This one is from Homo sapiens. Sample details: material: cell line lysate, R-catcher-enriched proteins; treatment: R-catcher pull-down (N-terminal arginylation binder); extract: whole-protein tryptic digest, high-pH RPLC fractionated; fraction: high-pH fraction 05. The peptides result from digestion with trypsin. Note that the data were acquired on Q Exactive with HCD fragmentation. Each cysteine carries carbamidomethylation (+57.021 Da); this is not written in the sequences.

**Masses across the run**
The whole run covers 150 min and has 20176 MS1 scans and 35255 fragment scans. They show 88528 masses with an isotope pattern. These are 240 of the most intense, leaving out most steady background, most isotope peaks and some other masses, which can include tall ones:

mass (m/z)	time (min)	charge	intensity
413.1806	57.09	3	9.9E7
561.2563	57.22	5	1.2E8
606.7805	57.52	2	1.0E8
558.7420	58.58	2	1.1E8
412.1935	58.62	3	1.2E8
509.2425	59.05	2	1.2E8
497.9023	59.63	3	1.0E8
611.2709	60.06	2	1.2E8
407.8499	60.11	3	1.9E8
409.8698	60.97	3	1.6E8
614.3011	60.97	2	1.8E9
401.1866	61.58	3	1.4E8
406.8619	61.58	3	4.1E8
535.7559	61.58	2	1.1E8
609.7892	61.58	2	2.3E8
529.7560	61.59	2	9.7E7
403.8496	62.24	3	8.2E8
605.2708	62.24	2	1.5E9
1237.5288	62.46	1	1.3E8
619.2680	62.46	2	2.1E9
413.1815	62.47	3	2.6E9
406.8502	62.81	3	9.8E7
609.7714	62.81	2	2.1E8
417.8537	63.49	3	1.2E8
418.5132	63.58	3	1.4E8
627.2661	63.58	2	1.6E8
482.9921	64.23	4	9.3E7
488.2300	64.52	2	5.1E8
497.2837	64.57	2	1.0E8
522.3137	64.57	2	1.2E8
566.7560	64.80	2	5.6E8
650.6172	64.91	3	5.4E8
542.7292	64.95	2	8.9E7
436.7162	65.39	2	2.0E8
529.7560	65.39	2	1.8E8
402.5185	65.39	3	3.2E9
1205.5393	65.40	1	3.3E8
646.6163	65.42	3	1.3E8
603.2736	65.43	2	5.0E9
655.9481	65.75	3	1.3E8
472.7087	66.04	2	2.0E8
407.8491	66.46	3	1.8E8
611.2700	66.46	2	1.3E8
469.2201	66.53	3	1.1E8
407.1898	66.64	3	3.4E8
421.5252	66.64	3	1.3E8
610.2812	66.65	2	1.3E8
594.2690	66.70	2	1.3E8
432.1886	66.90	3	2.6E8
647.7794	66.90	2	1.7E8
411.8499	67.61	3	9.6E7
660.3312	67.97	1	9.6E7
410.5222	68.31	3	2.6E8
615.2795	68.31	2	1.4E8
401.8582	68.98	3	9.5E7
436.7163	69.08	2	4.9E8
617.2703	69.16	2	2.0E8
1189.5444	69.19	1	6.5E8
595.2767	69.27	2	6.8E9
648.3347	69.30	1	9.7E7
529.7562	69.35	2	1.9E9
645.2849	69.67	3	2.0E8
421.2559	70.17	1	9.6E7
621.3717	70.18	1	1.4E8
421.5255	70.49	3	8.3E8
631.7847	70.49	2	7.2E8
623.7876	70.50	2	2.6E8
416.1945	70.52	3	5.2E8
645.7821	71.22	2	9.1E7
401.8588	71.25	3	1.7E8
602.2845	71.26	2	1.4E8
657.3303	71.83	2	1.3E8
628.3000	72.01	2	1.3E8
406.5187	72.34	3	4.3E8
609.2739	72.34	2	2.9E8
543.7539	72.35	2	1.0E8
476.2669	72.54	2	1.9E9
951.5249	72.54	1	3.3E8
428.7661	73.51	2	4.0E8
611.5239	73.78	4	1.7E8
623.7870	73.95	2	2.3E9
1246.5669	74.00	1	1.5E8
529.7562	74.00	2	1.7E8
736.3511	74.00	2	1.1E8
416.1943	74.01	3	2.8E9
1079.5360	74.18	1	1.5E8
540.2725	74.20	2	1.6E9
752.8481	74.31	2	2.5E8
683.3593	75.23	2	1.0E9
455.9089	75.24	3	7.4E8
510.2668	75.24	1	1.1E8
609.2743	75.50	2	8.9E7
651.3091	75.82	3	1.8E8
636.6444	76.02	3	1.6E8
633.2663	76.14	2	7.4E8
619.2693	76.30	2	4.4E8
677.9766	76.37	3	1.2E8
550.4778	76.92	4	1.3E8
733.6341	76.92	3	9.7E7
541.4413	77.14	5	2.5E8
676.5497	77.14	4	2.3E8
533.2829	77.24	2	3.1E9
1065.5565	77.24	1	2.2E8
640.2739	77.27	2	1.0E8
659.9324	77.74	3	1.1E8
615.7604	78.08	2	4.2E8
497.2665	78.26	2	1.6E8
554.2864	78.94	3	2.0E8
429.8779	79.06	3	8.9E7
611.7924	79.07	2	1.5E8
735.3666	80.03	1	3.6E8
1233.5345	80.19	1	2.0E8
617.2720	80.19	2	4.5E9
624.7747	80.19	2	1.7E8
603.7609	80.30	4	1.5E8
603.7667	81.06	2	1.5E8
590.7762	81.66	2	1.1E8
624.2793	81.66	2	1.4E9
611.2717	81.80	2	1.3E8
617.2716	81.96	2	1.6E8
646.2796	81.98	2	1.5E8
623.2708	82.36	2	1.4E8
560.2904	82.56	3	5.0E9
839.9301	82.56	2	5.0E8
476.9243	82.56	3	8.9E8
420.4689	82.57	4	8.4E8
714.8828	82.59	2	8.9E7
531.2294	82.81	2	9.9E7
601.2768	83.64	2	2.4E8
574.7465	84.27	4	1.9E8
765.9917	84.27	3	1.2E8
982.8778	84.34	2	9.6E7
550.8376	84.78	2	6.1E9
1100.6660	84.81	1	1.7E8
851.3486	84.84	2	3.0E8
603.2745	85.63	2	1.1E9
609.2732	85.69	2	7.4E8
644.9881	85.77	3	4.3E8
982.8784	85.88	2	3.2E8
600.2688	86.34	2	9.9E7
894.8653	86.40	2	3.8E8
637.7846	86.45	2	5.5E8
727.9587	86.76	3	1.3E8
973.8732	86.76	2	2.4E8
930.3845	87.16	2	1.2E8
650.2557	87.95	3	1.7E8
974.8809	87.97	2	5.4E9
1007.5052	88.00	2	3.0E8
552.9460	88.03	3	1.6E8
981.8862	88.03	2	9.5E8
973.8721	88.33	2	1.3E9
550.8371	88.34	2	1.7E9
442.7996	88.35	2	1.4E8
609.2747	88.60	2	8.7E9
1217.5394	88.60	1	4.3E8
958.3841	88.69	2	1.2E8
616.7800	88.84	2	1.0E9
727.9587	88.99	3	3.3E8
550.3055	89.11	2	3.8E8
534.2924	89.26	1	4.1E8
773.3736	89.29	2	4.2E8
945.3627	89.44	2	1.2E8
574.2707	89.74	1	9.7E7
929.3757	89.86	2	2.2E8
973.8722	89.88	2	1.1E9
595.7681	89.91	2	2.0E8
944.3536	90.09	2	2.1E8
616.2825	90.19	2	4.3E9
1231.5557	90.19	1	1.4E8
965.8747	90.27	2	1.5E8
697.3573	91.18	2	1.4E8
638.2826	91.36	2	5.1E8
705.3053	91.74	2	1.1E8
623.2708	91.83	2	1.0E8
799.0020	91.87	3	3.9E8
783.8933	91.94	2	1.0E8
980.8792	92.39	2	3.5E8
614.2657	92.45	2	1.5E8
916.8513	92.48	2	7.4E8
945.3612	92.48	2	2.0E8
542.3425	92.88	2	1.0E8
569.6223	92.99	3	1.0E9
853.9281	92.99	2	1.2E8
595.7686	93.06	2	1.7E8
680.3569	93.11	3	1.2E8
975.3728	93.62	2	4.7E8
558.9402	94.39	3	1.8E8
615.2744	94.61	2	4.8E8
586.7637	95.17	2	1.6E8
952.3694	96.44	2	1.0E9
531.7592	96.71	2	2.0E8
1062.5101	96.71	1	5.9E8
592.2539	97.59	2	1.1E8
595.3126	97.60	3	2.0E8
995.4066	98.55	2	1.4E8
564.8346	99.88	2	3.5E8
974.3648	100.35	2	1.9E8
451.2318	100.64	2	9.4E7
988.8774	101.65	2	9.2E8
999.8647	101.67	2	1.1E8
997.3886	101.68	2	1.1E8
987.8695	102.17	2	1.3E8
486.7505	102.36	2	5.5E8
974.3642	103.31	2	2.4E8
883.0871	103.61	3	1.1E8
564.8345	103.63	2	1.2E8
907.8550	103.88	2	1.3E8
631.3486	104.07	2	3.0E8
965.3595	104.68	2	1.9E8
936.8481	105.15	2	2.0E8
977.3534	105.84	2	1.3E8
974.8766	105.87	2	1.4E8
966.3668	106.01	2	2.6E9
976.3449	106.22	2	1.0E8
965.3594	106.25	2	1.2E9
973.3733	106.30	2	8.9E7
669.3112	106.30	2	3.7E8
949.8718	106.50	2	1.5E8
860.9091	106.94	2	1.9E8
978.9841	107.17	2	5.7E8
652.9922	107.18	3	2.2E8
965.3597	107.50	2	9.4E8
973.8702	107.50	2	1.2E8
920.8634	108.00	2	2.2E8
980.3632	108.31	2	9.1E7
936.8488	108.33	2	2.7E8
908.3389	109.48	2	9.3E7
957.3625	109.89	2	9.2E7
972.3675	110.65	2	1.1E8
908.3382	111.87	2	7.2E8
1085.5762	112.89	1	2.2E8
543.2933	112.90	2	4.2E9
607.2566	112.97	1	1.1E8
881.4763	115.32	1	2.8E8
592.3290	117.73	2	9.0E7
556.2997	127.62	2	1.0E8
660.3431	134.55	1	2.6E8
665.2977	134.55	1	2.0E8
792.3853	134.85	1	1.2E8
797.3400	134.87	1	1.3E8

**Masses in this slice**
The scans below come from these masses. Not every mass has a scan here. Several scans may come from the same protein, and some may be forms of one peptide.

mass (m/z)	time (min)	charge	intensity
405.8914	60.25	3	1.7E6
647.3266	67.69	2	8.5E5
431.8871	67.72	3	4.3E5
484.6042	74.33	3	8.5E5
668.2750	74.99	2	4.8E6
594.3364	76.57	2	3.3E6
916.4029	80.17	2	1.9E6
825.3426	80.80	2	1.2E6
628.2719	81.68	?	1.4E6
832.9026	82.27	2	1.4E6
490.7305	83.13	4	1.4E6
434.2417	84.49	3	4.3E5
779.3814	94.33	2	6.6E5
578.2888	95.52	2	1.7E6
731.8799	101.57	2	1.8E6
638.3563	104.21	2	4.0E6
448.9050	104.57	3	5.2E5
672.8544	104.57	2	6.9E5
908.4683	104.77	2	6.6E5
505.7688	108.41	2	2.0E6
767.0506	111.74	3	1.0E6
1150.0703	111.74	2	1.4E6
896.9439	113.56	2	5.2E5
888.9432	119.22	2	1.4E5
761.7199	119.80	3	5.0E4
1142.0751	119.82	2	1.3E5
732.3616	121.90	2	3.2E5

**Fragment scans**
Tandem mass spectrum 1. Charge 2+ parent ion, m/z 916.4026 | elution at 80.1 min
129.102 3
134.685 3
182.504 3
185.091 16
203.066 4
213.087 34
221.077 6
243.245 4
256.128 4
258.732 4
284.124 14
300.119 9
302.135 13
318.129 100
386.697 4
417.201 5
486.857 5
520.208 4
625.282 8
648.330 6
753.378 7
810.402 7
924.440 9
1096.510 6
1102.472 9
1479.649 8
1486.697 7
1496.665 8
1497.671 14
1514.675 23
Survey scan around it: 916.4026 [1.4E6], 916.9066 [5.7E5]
Candidate: DSVMSANGKPDPDTVPDS (0.90)
Protein: Large ribosomal subunit protein uL10m (MRPL10, Q7Z7H8)
Peak labels: 185.091 (PD-CO internal); 203.066 (b2); 213.087 (PD internal); 221.077 (y2); 284.124 (b3-H2O); 300.119 (y3-H2O); 302.135 (b3); 318.129 (y3); 417.201 (y4); 520.208 (b5); 625.282 (PDPDTV internal); 1496.665 (b15-H2O); 1497.671 (b15-H2O isotope); 1514.675 (b15)

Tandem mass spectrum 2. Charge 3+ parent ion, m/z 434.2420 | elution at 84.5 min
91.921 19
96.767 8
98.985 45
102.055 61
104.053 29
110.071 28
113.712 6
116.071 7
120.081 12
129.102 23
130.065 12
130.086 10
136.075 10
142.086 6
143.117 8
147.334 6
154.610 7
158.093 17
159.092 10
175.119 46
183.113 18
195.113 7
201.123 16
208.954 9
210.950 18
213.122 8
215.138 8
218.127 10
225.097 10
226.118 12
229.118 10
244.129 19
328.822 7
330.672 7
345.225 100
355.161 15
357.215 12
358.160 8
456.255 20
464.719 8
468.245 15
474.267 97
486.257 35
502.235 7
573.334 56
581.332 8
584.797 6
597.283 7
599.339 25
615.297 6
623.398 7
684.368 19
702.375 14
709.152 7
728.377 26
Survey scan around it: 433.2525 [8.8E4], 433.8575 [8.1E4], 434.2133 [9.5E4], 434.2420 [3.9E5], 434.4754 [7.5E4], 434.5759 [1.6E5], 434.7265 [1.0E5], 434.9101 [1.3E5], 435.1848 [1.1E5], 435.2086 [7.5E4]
Candidate: KDLEIEVEGLR (0.99)
Protein: Keratin, type I cytoskeletal 23 (KRT23, Q9C075) (or a close relative), a common contaminant
Peak labels: 102.055 (imm. E); 158.093 (y1-NH3); 175.119 (y1); 201.123 (DL-CO internal); 226.118 (b2-H2O); 229.118 (DL internal); 244.129 (b2); 345.225 (y3); 357.215 (b3); 358.160 (DLE internal); 456.255 (y4-H2O); 468.245 (b4-H2O); 474.267 (y4); 486.257 (b4); 573.334 (y5); 581.332 (b5-H2O); 599.339 (b5); 684.368 (y6-H2O); 702.375 (y6); 728.377 (b6)

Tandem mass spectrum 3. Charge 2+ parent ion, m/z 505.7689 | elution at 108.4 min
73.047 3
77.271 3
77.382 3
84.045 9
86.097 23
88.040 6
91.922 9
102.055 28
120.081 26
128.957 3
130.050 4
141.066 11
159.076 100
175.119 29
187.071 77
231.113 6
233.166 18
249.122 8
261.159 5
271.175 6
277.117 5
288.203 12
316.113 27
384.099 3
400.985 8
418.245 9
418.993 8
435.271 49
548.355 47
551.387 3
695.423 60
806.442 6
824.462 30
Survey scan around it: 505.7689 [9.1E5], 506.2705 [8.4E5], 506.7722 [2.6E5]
Candidate: EGEFIFLR (0.99)
Protein: 5'-3' exoribonuclease 2 (XRN2, Q9H0D6)
Peak labels: 84.045 (imm. E-H2O); 86.097 (imm. L/I); 102.055 (a1); 120.081 (imm. F); 159.076 (a2); 175.119 (y1); 187.071 (b2); 233.166 (FI-CO internal); 249.122 (EF-CO internal); 261.159 (FI internal); 271.175 (y2-NH3); 277.117 (EF internal); 288.203 (y2); 316.113 (b3); 418.245 (y3-NH3); 435.271 (y3); 548.355 (y4); 695.423 (y5); 824.462 (y6)

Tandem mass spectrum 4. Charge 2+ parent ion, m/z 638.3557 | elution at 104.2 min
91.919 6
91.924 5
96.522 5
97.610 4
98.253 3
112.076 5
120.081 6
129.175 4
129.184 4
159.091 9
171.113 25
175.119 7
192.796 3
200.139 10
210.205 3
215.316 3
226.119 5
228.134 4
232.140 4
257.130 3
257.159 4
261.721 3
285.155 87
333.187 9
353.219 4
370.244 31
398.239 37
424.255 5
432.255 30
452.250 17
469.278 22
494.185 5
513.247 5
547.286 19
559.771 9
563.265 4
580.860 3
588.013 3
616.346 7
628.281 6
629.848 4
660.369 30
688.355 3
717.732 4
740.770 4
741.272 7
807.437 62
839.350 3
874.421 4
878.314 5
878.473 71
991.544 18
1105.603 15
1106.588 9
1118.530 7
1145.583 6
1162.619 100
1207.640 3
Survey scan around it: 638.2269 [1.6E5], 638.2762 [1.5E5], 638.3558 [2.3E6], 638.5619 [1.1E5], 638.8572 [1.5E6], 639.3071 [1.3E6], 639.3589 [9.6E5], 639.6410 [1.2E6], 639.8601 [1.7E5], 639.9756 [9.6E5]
Candidate: LGGLQFDKELR (0.98)
Protein: Conserved oligomeric Golgi complex subunit 4 (COG4, Q9H9E3)
Peak labels: 120.081 (imm. F); 171.113 (b2); 175.119 (y1); 200.139 (a3); 228.134 (b3); 452.250 (b5-NH3); 469.278 (b5); 616.346 (b6); 629.848 (precursor-NH3^2+); 660.369 (y5); 807.437 (y6); 1105.603 (y9); 1162.619 (y10)

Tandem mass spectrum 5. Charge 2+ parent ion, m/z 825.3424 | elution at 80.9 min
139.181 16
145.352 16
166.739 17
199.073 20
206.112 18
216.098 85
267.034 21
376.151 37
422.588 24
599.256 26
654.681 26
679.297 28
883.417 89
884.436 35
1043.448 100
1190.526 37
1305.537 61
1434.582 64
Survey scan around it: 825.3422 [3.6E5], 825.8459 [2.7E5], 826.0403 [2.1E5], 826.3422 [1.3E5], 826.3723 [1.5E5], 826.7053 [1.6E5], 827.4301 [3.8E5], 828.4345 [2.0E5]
Candidate: SQEDFCGPEHSTE[Methyl]L (0.20); alternatively SQEDFCGPE[Methyl]HSTEL (0.20)
The fragments leave the site open.
Protein: Denticleless protein homolog (DTL, Q9NZJ0), if the peptide is right
Peak labels, taking the likeliest candidate: 199.073 (b2-NH3); 216.098 (b2); 883.417 (y8); 1043.448 (y9); 1190.526 (y10); 1305.537 (y11); 1434.582 (y12)

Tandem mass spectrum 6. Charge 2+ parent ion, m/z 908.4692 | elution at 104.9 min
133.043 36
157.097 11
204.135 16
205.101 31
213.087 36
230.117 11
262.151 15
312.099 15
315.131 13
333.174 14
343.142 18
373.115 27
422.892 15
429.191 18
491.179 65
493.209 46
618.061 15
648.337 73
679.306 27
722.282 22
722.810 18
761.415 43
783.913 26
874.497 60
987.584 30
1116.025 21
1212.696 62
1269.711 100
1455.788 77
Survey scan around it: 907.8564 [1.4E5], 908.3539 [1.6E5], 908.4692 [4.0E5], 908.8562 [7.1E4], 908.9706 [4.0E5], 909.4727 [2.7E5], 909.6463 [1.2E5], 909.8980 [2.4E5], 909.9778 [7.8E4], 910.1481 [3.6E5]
Candidate: TMQGEGPQLLLSEAVSR (0.99)
Protein: Large proline-rich protein BAG6 (BAG6, P46379)
Peak labels: 205.101 (a2); 262.151 (y2); 315.131 (QGE internal); 343.142 (b3-H2O); 648.337 (y6); 761.415 (y7); 783.913 (y15-NH3^2+); 874.497 (y8); 987.584 (y9); 1212.696 (y11); 1269.711 (y12); 1455.788 (y14)

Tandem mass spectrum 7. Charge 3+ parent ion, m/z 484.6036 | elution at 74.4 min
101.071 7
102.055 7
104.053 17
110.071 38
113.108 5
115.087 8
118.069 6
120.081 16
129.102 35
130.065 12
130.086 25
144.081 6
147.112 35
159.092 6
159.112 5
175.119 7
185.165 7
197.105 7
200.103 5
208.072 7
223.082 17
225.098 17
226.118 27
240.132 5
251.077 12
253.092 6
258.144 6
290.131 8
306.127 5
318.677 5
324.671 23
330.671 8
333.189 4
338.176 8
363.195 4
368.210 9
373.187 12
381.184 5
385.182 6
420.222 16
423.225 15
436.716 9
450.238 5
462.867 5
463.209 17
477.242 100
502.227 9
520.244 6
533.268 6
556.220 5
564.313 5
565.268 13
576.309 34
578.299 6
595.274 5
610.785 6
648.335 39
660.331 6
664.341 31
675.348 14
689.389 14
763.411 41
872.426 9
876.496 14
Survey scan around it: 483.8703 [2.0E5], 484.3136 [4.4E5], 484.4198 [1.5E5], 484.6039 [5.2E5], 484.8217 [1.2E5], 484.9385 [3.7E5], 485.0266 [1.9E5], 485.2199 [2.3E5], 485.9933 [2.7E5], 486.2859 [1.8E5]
Candidate: AQIHDVVLVGGSTR (0.99)
Protein: Heat shock 70 kDa protein 6 (HSPA6, P17066)
Peak labels: 101.071 (imm. Q); 110.071 (imm. H); 175.119 (y1); 200.103 (b2); 363.195 (y3); 420.222 (y4); 450.238 (b4); 477.242 (y5); 565.268 (b5); 576.309 (y6); 664.341 (b6); 689.389 (y7); 763.411 (b7); 876.496 (b8)

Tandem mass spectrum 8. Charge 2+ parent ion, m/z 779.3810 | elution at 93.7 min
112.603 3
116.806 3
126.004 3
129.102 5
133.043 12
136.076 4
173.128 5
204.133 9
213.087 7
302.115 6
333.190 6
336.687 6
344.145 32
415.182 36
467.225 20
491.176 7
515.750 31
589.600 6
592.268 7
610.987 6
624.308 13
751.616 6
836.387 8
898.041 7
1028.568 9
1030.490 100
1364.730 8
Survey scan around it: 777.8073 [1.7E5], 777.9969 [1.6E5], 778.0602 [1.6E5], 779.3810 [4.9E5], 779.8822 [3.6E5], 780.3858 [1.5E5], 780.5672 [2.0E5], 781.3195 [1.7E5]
Candidate: DDLAIPPPDYGAASR (0.99)
Protein: BAR/IMD domain-containing adapter protein 2 (BAIAP2, Q9UQB8)
Peak labels: 136.076 (imm. Y); 213.087 (PD internal); 333.190 (y3); 344.145 (b3); 415.182 (b4); 467.225 (y9^2+); 515.750 (y10^2+); 624.308 (y6); 836.387 (y8); 1030.490 (y10)

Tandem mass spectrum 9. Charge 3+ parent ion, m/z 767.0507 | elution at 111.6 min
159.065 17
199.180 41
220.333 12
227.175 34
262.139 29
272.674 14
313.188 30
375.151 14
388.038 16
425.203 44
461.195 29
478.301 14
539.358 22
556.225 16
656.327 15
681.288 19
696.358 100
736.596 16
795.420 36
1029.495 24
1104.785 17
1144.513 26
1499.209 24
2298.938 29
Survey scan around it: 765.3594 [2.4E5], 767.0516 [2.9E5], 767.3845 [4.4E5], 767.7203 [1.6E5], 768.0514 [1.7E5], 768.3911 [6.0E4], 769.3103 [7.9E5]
Candidate: LLAQLLGTSEEDSM[Oxidation]VGTLYDK (0.90)
Protein: MYG1 exonuclease (MYG1, Q9HB07)
Peak labels: 199.180 (a2); 227.175 (b2); 262.139 (y2); 313.188 (LAQ internal); 375.151 (GTSE internal); 425.203 (y3); 539.358 (b5); 696.358 (y6); 795.420 (y7); 1029.495 (y9); 1144.513 (y10)

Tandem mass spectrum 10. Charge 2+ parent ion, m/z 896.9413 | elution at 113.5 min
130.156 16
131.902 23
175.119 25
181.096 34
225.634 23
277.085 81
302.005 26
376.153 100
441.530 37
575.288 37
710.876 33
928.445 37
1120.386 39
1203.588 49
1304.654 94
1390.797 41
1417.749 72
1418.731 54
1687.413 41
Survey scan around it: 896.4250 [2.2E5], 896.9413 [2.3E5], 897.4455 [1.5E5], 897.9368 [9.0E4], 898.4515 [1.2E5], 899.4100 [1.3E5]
Candidate: M[Oxidation]EVLTDSEGWILIDR (0.90)
Protein: BTB/POZ domain-containing adapter for CUL3-mediated RhoA degradation protein 3 (KCTD10, Q9H3F6)
Peak labels: 175.119 (y1); 277.085 (b2); 376.153 (b3); 1203.588 (y10); 1304.654 (y11); 1417.749 (y12)

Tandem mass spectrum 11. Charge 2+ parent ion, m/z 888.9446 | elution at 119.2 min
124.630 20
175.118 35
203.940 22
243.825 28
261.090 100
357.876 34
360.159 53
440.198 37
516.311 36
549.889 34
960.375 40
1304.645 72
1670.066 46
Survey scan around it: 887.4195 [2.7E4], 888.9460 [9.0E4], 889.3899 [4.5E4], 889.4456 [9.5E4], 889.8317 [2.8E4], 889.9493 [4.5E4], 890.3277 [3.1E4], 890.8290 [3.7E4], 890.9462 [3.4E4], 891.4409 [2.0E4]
Relative to scan 10, this peptide measures about 15.99 Da lighter. Recurring here: that scan's y1 and y11. Shifted by that mass: that scan's b2 to 261.090, b3 to 360.159.
Candidate: MEVLTDSEGWILIDR (0.90)
Protein: BTB/POZ domain-containing adapter for CUL3-mediated RhoA degradation protein 3 (KCTD10, Q9H3F6)
Peak labels: 175.118 (y1); 261.090 (b2); 360.159 (b3); 516.311 (y4); 1304.645 (y11)

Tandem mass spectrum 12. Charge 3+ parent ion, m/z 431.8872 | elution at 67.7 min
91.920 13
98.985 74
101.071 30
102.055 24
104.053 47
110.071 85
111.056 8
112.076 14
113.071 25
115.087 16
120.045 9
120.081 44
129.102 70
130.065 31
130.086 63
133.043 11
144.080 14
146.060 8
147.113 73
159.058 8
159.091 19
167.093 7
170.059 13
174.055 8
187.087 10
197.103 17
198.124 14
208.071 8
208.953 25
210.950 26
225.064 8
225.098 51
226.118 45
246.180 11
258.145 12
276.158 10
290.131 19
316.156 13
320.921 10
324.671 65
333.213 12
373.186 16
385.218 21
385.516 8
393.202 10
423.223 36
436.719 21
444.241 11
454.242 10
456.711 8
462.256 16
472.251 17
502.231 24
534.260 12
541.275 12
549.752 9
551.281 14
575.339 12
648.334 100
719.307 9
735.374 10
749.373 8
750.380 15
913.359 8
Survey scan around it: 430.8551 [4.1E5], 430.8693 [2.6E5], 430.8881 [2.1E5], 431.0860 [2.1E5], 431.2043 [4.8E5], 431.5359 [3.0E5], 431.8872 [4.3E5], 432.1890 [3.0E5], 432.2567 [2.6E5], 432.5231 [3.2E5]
Candidate: RLDSSCLESVK (0.99)
Protein: Denticleless protein homolog (DTL, Q9NZJ0)
Peak labels: 102.055 (imm. E); 129.102 (y1-H2O); 130.086 (y1-NH3); 133.043 (imm. C(cam)); 147.113 (y1); 246.180 (y2); 333.213 (y3); 385.218 (b3); 444.241 (y4-H2O); 454.242 (b4-H2O); 462.256 (y4); 472.251 (b4); 541.275 (b5-H2O); 575.339 (y5); 719.307 (b6); 735.374 (y6)

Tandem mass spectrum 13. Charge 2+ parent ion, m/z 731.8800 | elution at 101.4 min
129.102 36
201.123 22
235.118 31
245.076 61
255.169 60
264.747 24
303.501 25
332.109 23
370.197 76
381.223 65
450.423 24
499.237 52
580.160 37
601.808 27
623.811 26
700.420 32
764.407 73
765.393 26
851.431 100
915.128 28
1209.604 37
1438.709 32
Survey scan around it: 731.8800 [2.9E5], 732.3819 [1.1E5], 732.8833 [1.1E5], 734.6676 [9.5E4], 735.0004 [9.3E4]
Candidate: [Formyl]-LLDELSPNTAPHK (0.90)
Protein: Ferrochelatase, mitochondrial (FECH, P22830)
Peak labels: 129.102 (y1-H2O); 201.123 (LS internal); 235.118 (PH internal); 245.076 (DE internal); 255.169 (b2); 370.197 (b3); 381.223 (y3); 499.237 (b4); 764.407 (y7); 851.431 (y8)

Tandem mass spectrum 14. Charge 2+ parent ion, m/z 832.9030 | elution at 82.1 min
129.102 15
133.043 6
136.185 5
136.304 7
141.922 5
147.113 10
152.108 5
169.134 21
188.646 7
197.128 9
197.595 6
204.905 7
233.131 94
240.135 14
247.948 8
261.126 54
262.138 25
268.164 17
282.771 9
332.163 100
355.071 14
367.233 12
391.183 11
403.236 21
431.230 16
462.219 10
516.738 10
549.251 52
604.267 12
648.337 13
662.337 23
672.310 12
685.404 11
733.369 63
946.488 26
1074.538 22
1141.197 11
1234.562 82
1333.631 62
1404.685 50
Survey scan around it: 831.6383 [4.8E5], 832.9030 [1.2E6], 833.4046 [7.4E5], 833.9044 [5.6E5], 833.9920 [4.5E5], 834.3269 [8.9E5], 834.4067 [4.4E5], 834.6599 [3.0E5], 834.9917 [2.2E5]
Candidate: M[Oxidation]IAVCQNVALSAEDK (0.99)
Protein: Large ribosomal subunit protein uL10m (MRPL10, Q7Z7H8)
Peak labels: 129.102 (y1-H2O); 133.043 (imm. C(cam)); 147.113 (y1); 197.128 (b2-CH4SO); 233.131 (a2); 261.126 (b2); 262.138 (y2); 268.164 (b3-CH4SO); 332.163 (b3); 367.233 (b4-CH4SO); 391.183 (y3); 403.236 (a4); 431.230 (b4); 462.219 (y4); 549.251 (y5); 662.337 (y6); 733.369 (y7); 946.488 (y9); 1074.538 (y10); 1234.562 (y11); 1333.631 (y12); 1404.685 (y13)

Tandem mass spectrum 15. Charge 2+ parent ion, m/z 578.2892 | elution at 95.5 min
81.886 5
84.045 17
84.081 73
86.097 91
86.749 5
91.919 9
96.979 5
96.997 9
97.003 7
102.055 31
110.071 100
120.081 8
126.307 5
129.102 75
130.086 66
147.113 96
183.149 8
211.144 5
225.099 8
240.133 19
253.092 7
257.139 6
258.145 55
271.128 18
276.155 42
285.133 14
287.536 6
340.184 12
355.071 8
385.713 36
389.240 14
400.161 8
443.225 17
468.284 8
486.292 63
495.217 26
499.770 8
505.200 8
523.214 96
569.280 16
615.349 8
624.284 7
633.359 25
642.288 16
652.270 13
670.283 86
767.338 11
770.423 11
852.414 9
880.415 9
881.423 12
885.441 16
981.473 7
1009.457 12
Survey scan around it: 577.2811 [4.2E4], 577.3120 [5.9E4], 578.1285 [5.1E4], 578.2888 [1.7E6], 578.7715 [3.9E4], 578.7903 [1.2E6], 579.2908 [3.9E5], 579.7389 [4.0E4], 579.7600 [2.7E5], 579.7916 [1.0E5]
Candidate: [Formyl]-ELDHFPLEK (0.90)
Protein: Ferrochelatase, mitochondrial (FECH, P22830)
Peak labels: 84.045 (imm. E-H2O); 84.081 (imm. K-NH3); 86.097 (imm. L/I); 102.055 (imm. E); 110.071 (imm. H); 120.081 (imm. F); 129.102 (y1-H2O); 130.086 (y1-NH3); 147.113 (y1); 183.149 (PL-CO internal); 211.144 (PL internal); 225.099 (DH-CO internal); 253.092 (DH internal); 257.139 (HF-CO internal); 258.145 (y2-H2O); 271.128 (b2); 276.155 (y2); 285.133 (HF internal); 340.184 (PLE internal); 385.713 (y6^2+); 389.240 (y3); 400.161 (DHF internal); 443.225 (y7^2+); 468.284 (y4-H2O); 486.292 (y4); 495.217 (a4); 499.770 (y8^2+); 505.200 (b4-H2O); 523.214 (b4); 569.280 (precursor-H2O^2+); 615.349 (y5-H2O); 633.359 (y5); 642.288 (a5); 652.270 (b5-H2O); 670.283 (b5); 767.338 (b6); 770.423 (y6); 880.415 (b7); 885.441 (y7); 981.473 (a8); 1009.457 (b8)

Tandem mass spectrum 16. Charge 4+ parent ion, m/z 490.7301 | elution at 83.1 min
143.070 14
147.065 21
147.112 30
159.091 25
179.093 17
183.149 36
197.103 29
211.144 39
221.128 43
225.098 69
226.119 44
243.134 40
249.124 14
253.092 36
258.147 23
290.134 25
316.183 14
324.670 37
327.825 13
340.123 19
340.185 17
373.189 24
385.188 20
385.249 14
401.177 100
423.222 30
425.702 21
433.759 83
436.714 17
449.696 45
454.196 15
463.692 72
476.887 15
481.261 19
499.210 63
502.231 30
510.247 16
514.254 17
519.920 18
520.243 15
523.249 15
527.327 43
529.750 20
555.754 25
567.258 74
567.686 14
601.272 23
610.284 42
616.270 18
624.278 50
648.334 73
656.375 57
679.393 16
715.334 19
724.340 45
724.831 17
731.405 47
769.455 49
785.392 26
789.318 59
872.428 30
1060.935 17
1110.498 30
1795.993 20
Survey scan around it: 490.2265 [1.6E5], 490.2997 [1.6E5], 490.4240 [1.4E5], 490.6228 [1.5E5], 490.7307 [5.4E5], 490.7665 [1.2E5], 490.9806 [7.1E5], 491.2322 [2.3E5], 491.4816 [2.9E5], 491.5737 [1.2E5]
Candidate: [Formyl]-RTDLCDHALHISHDEL (0.50); alternatively RT[Formyl]DLCDHALHISHDEL (0.30)
The fragments leave the site open.
Protein: Protein canopy homolog 2 (CNPY2, Q9Y2B0), if the peptide is right
Peak labels, taking the likeliest candidate: 243.134 (y2-H2O); 249.124 (b4-NH3^2+); 340.123 (SHD internal); 401.177 (b3); 425.702 (y7^2+); 463.692 (b7^2+); 499.210 (b8^2+); 555.754 (b9^2+); 567.258 (b14^3+); 624.278 (b10^2+); 715.334 (b12-H2O^2+); 724.340 (b12^2+); 789.318 (b6); 1110.498 (b9)

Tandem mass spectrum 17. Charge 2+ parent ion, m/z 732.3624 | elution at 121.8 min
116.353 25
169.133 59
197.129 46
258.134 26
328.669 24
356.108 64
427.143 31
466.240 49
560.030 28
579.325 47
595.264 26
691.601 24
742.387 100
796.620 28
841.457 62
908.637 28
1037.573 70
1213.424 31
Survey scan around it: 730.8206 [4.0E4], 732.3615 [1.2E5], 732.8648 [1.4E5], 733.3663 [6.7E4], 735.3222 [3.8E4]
Candidate: [Gln->pyro-Glu]-QEDAPVVYLGSFR (0.99)
Protein: Inactive tyrosine-protein kinase PRAG1 (PRAG1, Q86YV5)
Peak labels: 169.133 (PV-CO internal); 197.129 (PV internal); 356.108 (b3); 427.143 (b4); 466.240 (y4); 579.325 (y5); 742.387 (y6); 841.457 (y7); 1037.573 (y9)

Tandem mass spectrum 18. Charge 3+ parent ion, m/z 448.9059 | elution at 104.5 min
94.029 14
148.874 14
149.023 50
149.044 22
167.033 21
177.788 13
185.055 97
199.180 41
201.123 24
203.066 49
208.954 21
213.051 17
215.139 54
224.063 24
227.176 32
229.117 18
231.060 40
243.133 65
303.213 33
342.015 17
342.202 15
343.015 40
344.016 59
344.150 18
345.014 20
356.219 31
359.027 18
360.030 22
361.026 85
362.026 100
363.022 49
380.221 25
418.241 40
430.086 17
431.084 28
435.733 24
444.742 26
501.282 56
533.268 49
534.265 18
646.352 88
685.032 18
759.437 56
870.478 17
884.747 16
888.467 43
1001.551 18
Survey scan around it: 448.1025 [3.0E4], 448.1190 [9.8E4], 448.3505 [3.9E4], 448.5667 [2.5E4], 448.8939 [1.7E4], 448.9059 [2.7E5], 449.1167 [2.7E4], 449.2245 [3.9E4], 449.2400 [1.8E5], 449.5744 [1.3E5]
Candidate: DDILEILDDRK (0.99)
Protein: Epidermal growth factor receptor kinase substrate 8 (EPS8, Q12929)
Peak labels: 203.066 (a2); 213.051 (b2-H2O); 231.060 (b2); 303.213 (y2); 342.202 (DIL internal); 344.150 (b3); 356.219 (ILE internal); 380.221 (y6^2+); 418.241 (y3); 435.733 (y7-H2O^2+); 444.742 (y7^2+); 501.282 (y8^2+); 533.268 (y4); 646.352 (y5); 759.437 (y6); 870.478 (y7-H2O); 888.467 (y7); 1001.551 (y8)

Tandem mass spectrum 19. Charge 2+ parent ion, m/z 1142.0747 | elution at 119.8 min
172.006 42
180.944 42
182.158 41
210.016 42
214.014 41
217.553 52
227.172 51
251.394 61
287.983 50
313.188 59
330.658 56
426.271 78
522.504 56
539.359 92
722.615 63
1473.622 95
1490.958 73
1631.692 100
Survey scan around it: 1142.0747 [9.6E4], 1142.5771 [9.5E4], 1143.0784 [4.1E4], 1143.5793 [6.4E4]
Candidate: LLAQLLGTSEEDSMVGTLYDK (0.90)
Protein: MYG1 exonuclease (MYG1, Q9HB07)
Peak labels: 227.172 (b2); 426.271 (b4); 1473.622 (y13); 1631.692 (y15)

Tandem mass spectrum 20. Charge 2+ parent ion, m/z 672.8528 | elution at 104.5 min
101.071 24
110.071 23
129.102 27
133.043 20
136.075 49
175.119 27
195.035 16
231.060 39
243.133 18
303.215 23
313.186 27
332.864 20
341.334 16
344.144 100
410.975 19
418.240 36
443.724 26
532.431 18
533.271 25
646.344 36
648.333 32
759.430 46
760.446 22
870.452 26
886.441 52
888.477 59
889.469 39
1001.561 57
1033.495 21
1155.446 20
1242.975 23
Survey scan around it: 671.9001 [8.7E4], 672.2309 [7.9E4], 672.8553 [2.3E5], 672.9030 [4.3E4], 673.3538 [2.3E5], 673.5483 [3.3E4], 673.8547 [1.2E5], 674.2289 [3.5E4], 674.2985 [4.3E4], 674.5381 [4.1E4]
Same neutral mass as scan 18, at another charge and at about the same time. Recurring here: scan 18's b3, y2, y3, y4, y5, y6, y7 and y8.
Candidate: DDILEILDDRK (0.99)
Protein: Epidermal growth factor receptor kinase substrate 8 (EPS8, Q12929)
Peak labels: 129.102 (y1-H2O); 231.060 (b2); 243.133 (LE internal); 303.215 (y2); 344.144 (b3); 418.240 (y3); 533.271 (y4); 646.344 (y5); 759.430 (y6); 870.452 (y7-H2O); 888.477 (y7); 1001.561 (y8)

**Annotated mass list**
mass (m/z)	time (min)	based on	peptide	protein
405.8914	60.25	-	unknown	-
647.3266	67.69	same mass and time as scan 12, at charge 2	RLDSSCLESVK	DTL
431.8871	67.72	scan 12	RLDSSCLESVK	DTL
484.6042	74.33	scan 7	AQIHDVVLVGGSTR	HSPA6
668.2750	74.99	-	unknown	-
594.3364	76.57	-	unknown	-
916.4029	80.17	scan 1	DSVMSANGKPDPDTVPDS	MRPL10
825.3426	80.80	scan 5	SQEDFCGPEHSTE[Methyl]L (only a guess)	DTL, if the peptide is right
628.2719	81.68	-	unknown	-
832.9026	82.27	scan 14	M[Oxidation]IAVCQNVALSAEDK	MRPL10
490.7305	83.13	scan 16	[Formyl]-RTDLCDHALHISHDEL (uncertain)	CNPY2, if the peptide is right
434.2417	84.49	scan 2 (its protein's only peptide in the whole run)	KDLEIEVEGLR	KRT23 (or a close relative), a contaminant (rests on one peptide)
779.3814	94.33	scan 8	DDLAIPPPDYGAASR	BAIAP2
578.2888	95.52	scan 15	[Formyl]-ELDHFPLEK	FECH
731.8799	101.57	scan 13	[Formyl]-LLDELSPNTAPHK	FECH
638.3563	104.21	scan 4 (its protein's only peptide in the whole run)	LGGLQFDKELR	COG4 (rests on one peptide)
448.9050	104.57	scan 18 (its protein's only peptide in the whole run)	DDILEILDDRK	EPS8 (rests on one peptide)
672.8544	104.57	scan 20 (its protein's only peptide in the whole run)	DDILEILDDRK	EPS8 (rests on one peptide)
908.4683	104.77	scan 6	TMQGEGPQLLLSEAVSR	BAG6
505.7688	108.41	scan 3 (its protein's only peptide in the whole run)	EGEFIFLR	XRN2 (rests on one peptide)
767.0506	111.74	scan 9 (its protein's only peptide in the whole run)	LLAQLLGTSEEDSM[Oxidation]VGTLYDK	MYG1 (rests on one peptide)
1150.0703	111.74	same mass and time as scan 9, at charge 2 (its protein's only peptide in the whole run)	LLAQLLGTSEEDSM[Oxidation]VGTLYDK	MYG1 (rests on one peptide)
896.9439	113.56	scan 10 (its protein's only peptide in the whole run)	M[Oxidation]EVLTDSEGWILIDR	KCTD10 (rests on one peptide)
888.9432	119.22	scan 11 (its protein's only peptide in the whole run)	MEVLTDSEGWILIDR	KCTD10 (rests on one peptide)
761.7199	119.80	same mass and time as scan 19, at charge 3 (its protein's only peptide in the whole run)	LLAQLLGTSEEDSMVGTLYDK	MYG1 (rests on one peptide)
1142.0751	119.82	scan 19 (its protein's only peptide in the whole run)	LLAQLLGTSEEDSMVGTLYDK	MYG1 (rests on one peptide)
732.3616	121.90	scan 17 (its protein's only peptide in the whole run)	[Gln->pyro-Glu]-QEDAPVVYLGSFR	PRAG1 (rests on one peptide)

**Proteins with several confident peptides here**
- Scans 1 and 14: 2 peptides of Large ribosomal subunit protein uL10m (MRPL10, Q7Z7H8). These scans cover residues 95-109 and 244-261 of its 261 residues.
- Scans 13 and 15: 2 peptides of Ferrochelatase, mitochondrial (FECH, P22830). These scans cover residues 146-158 and 244-252 of its 423 residues.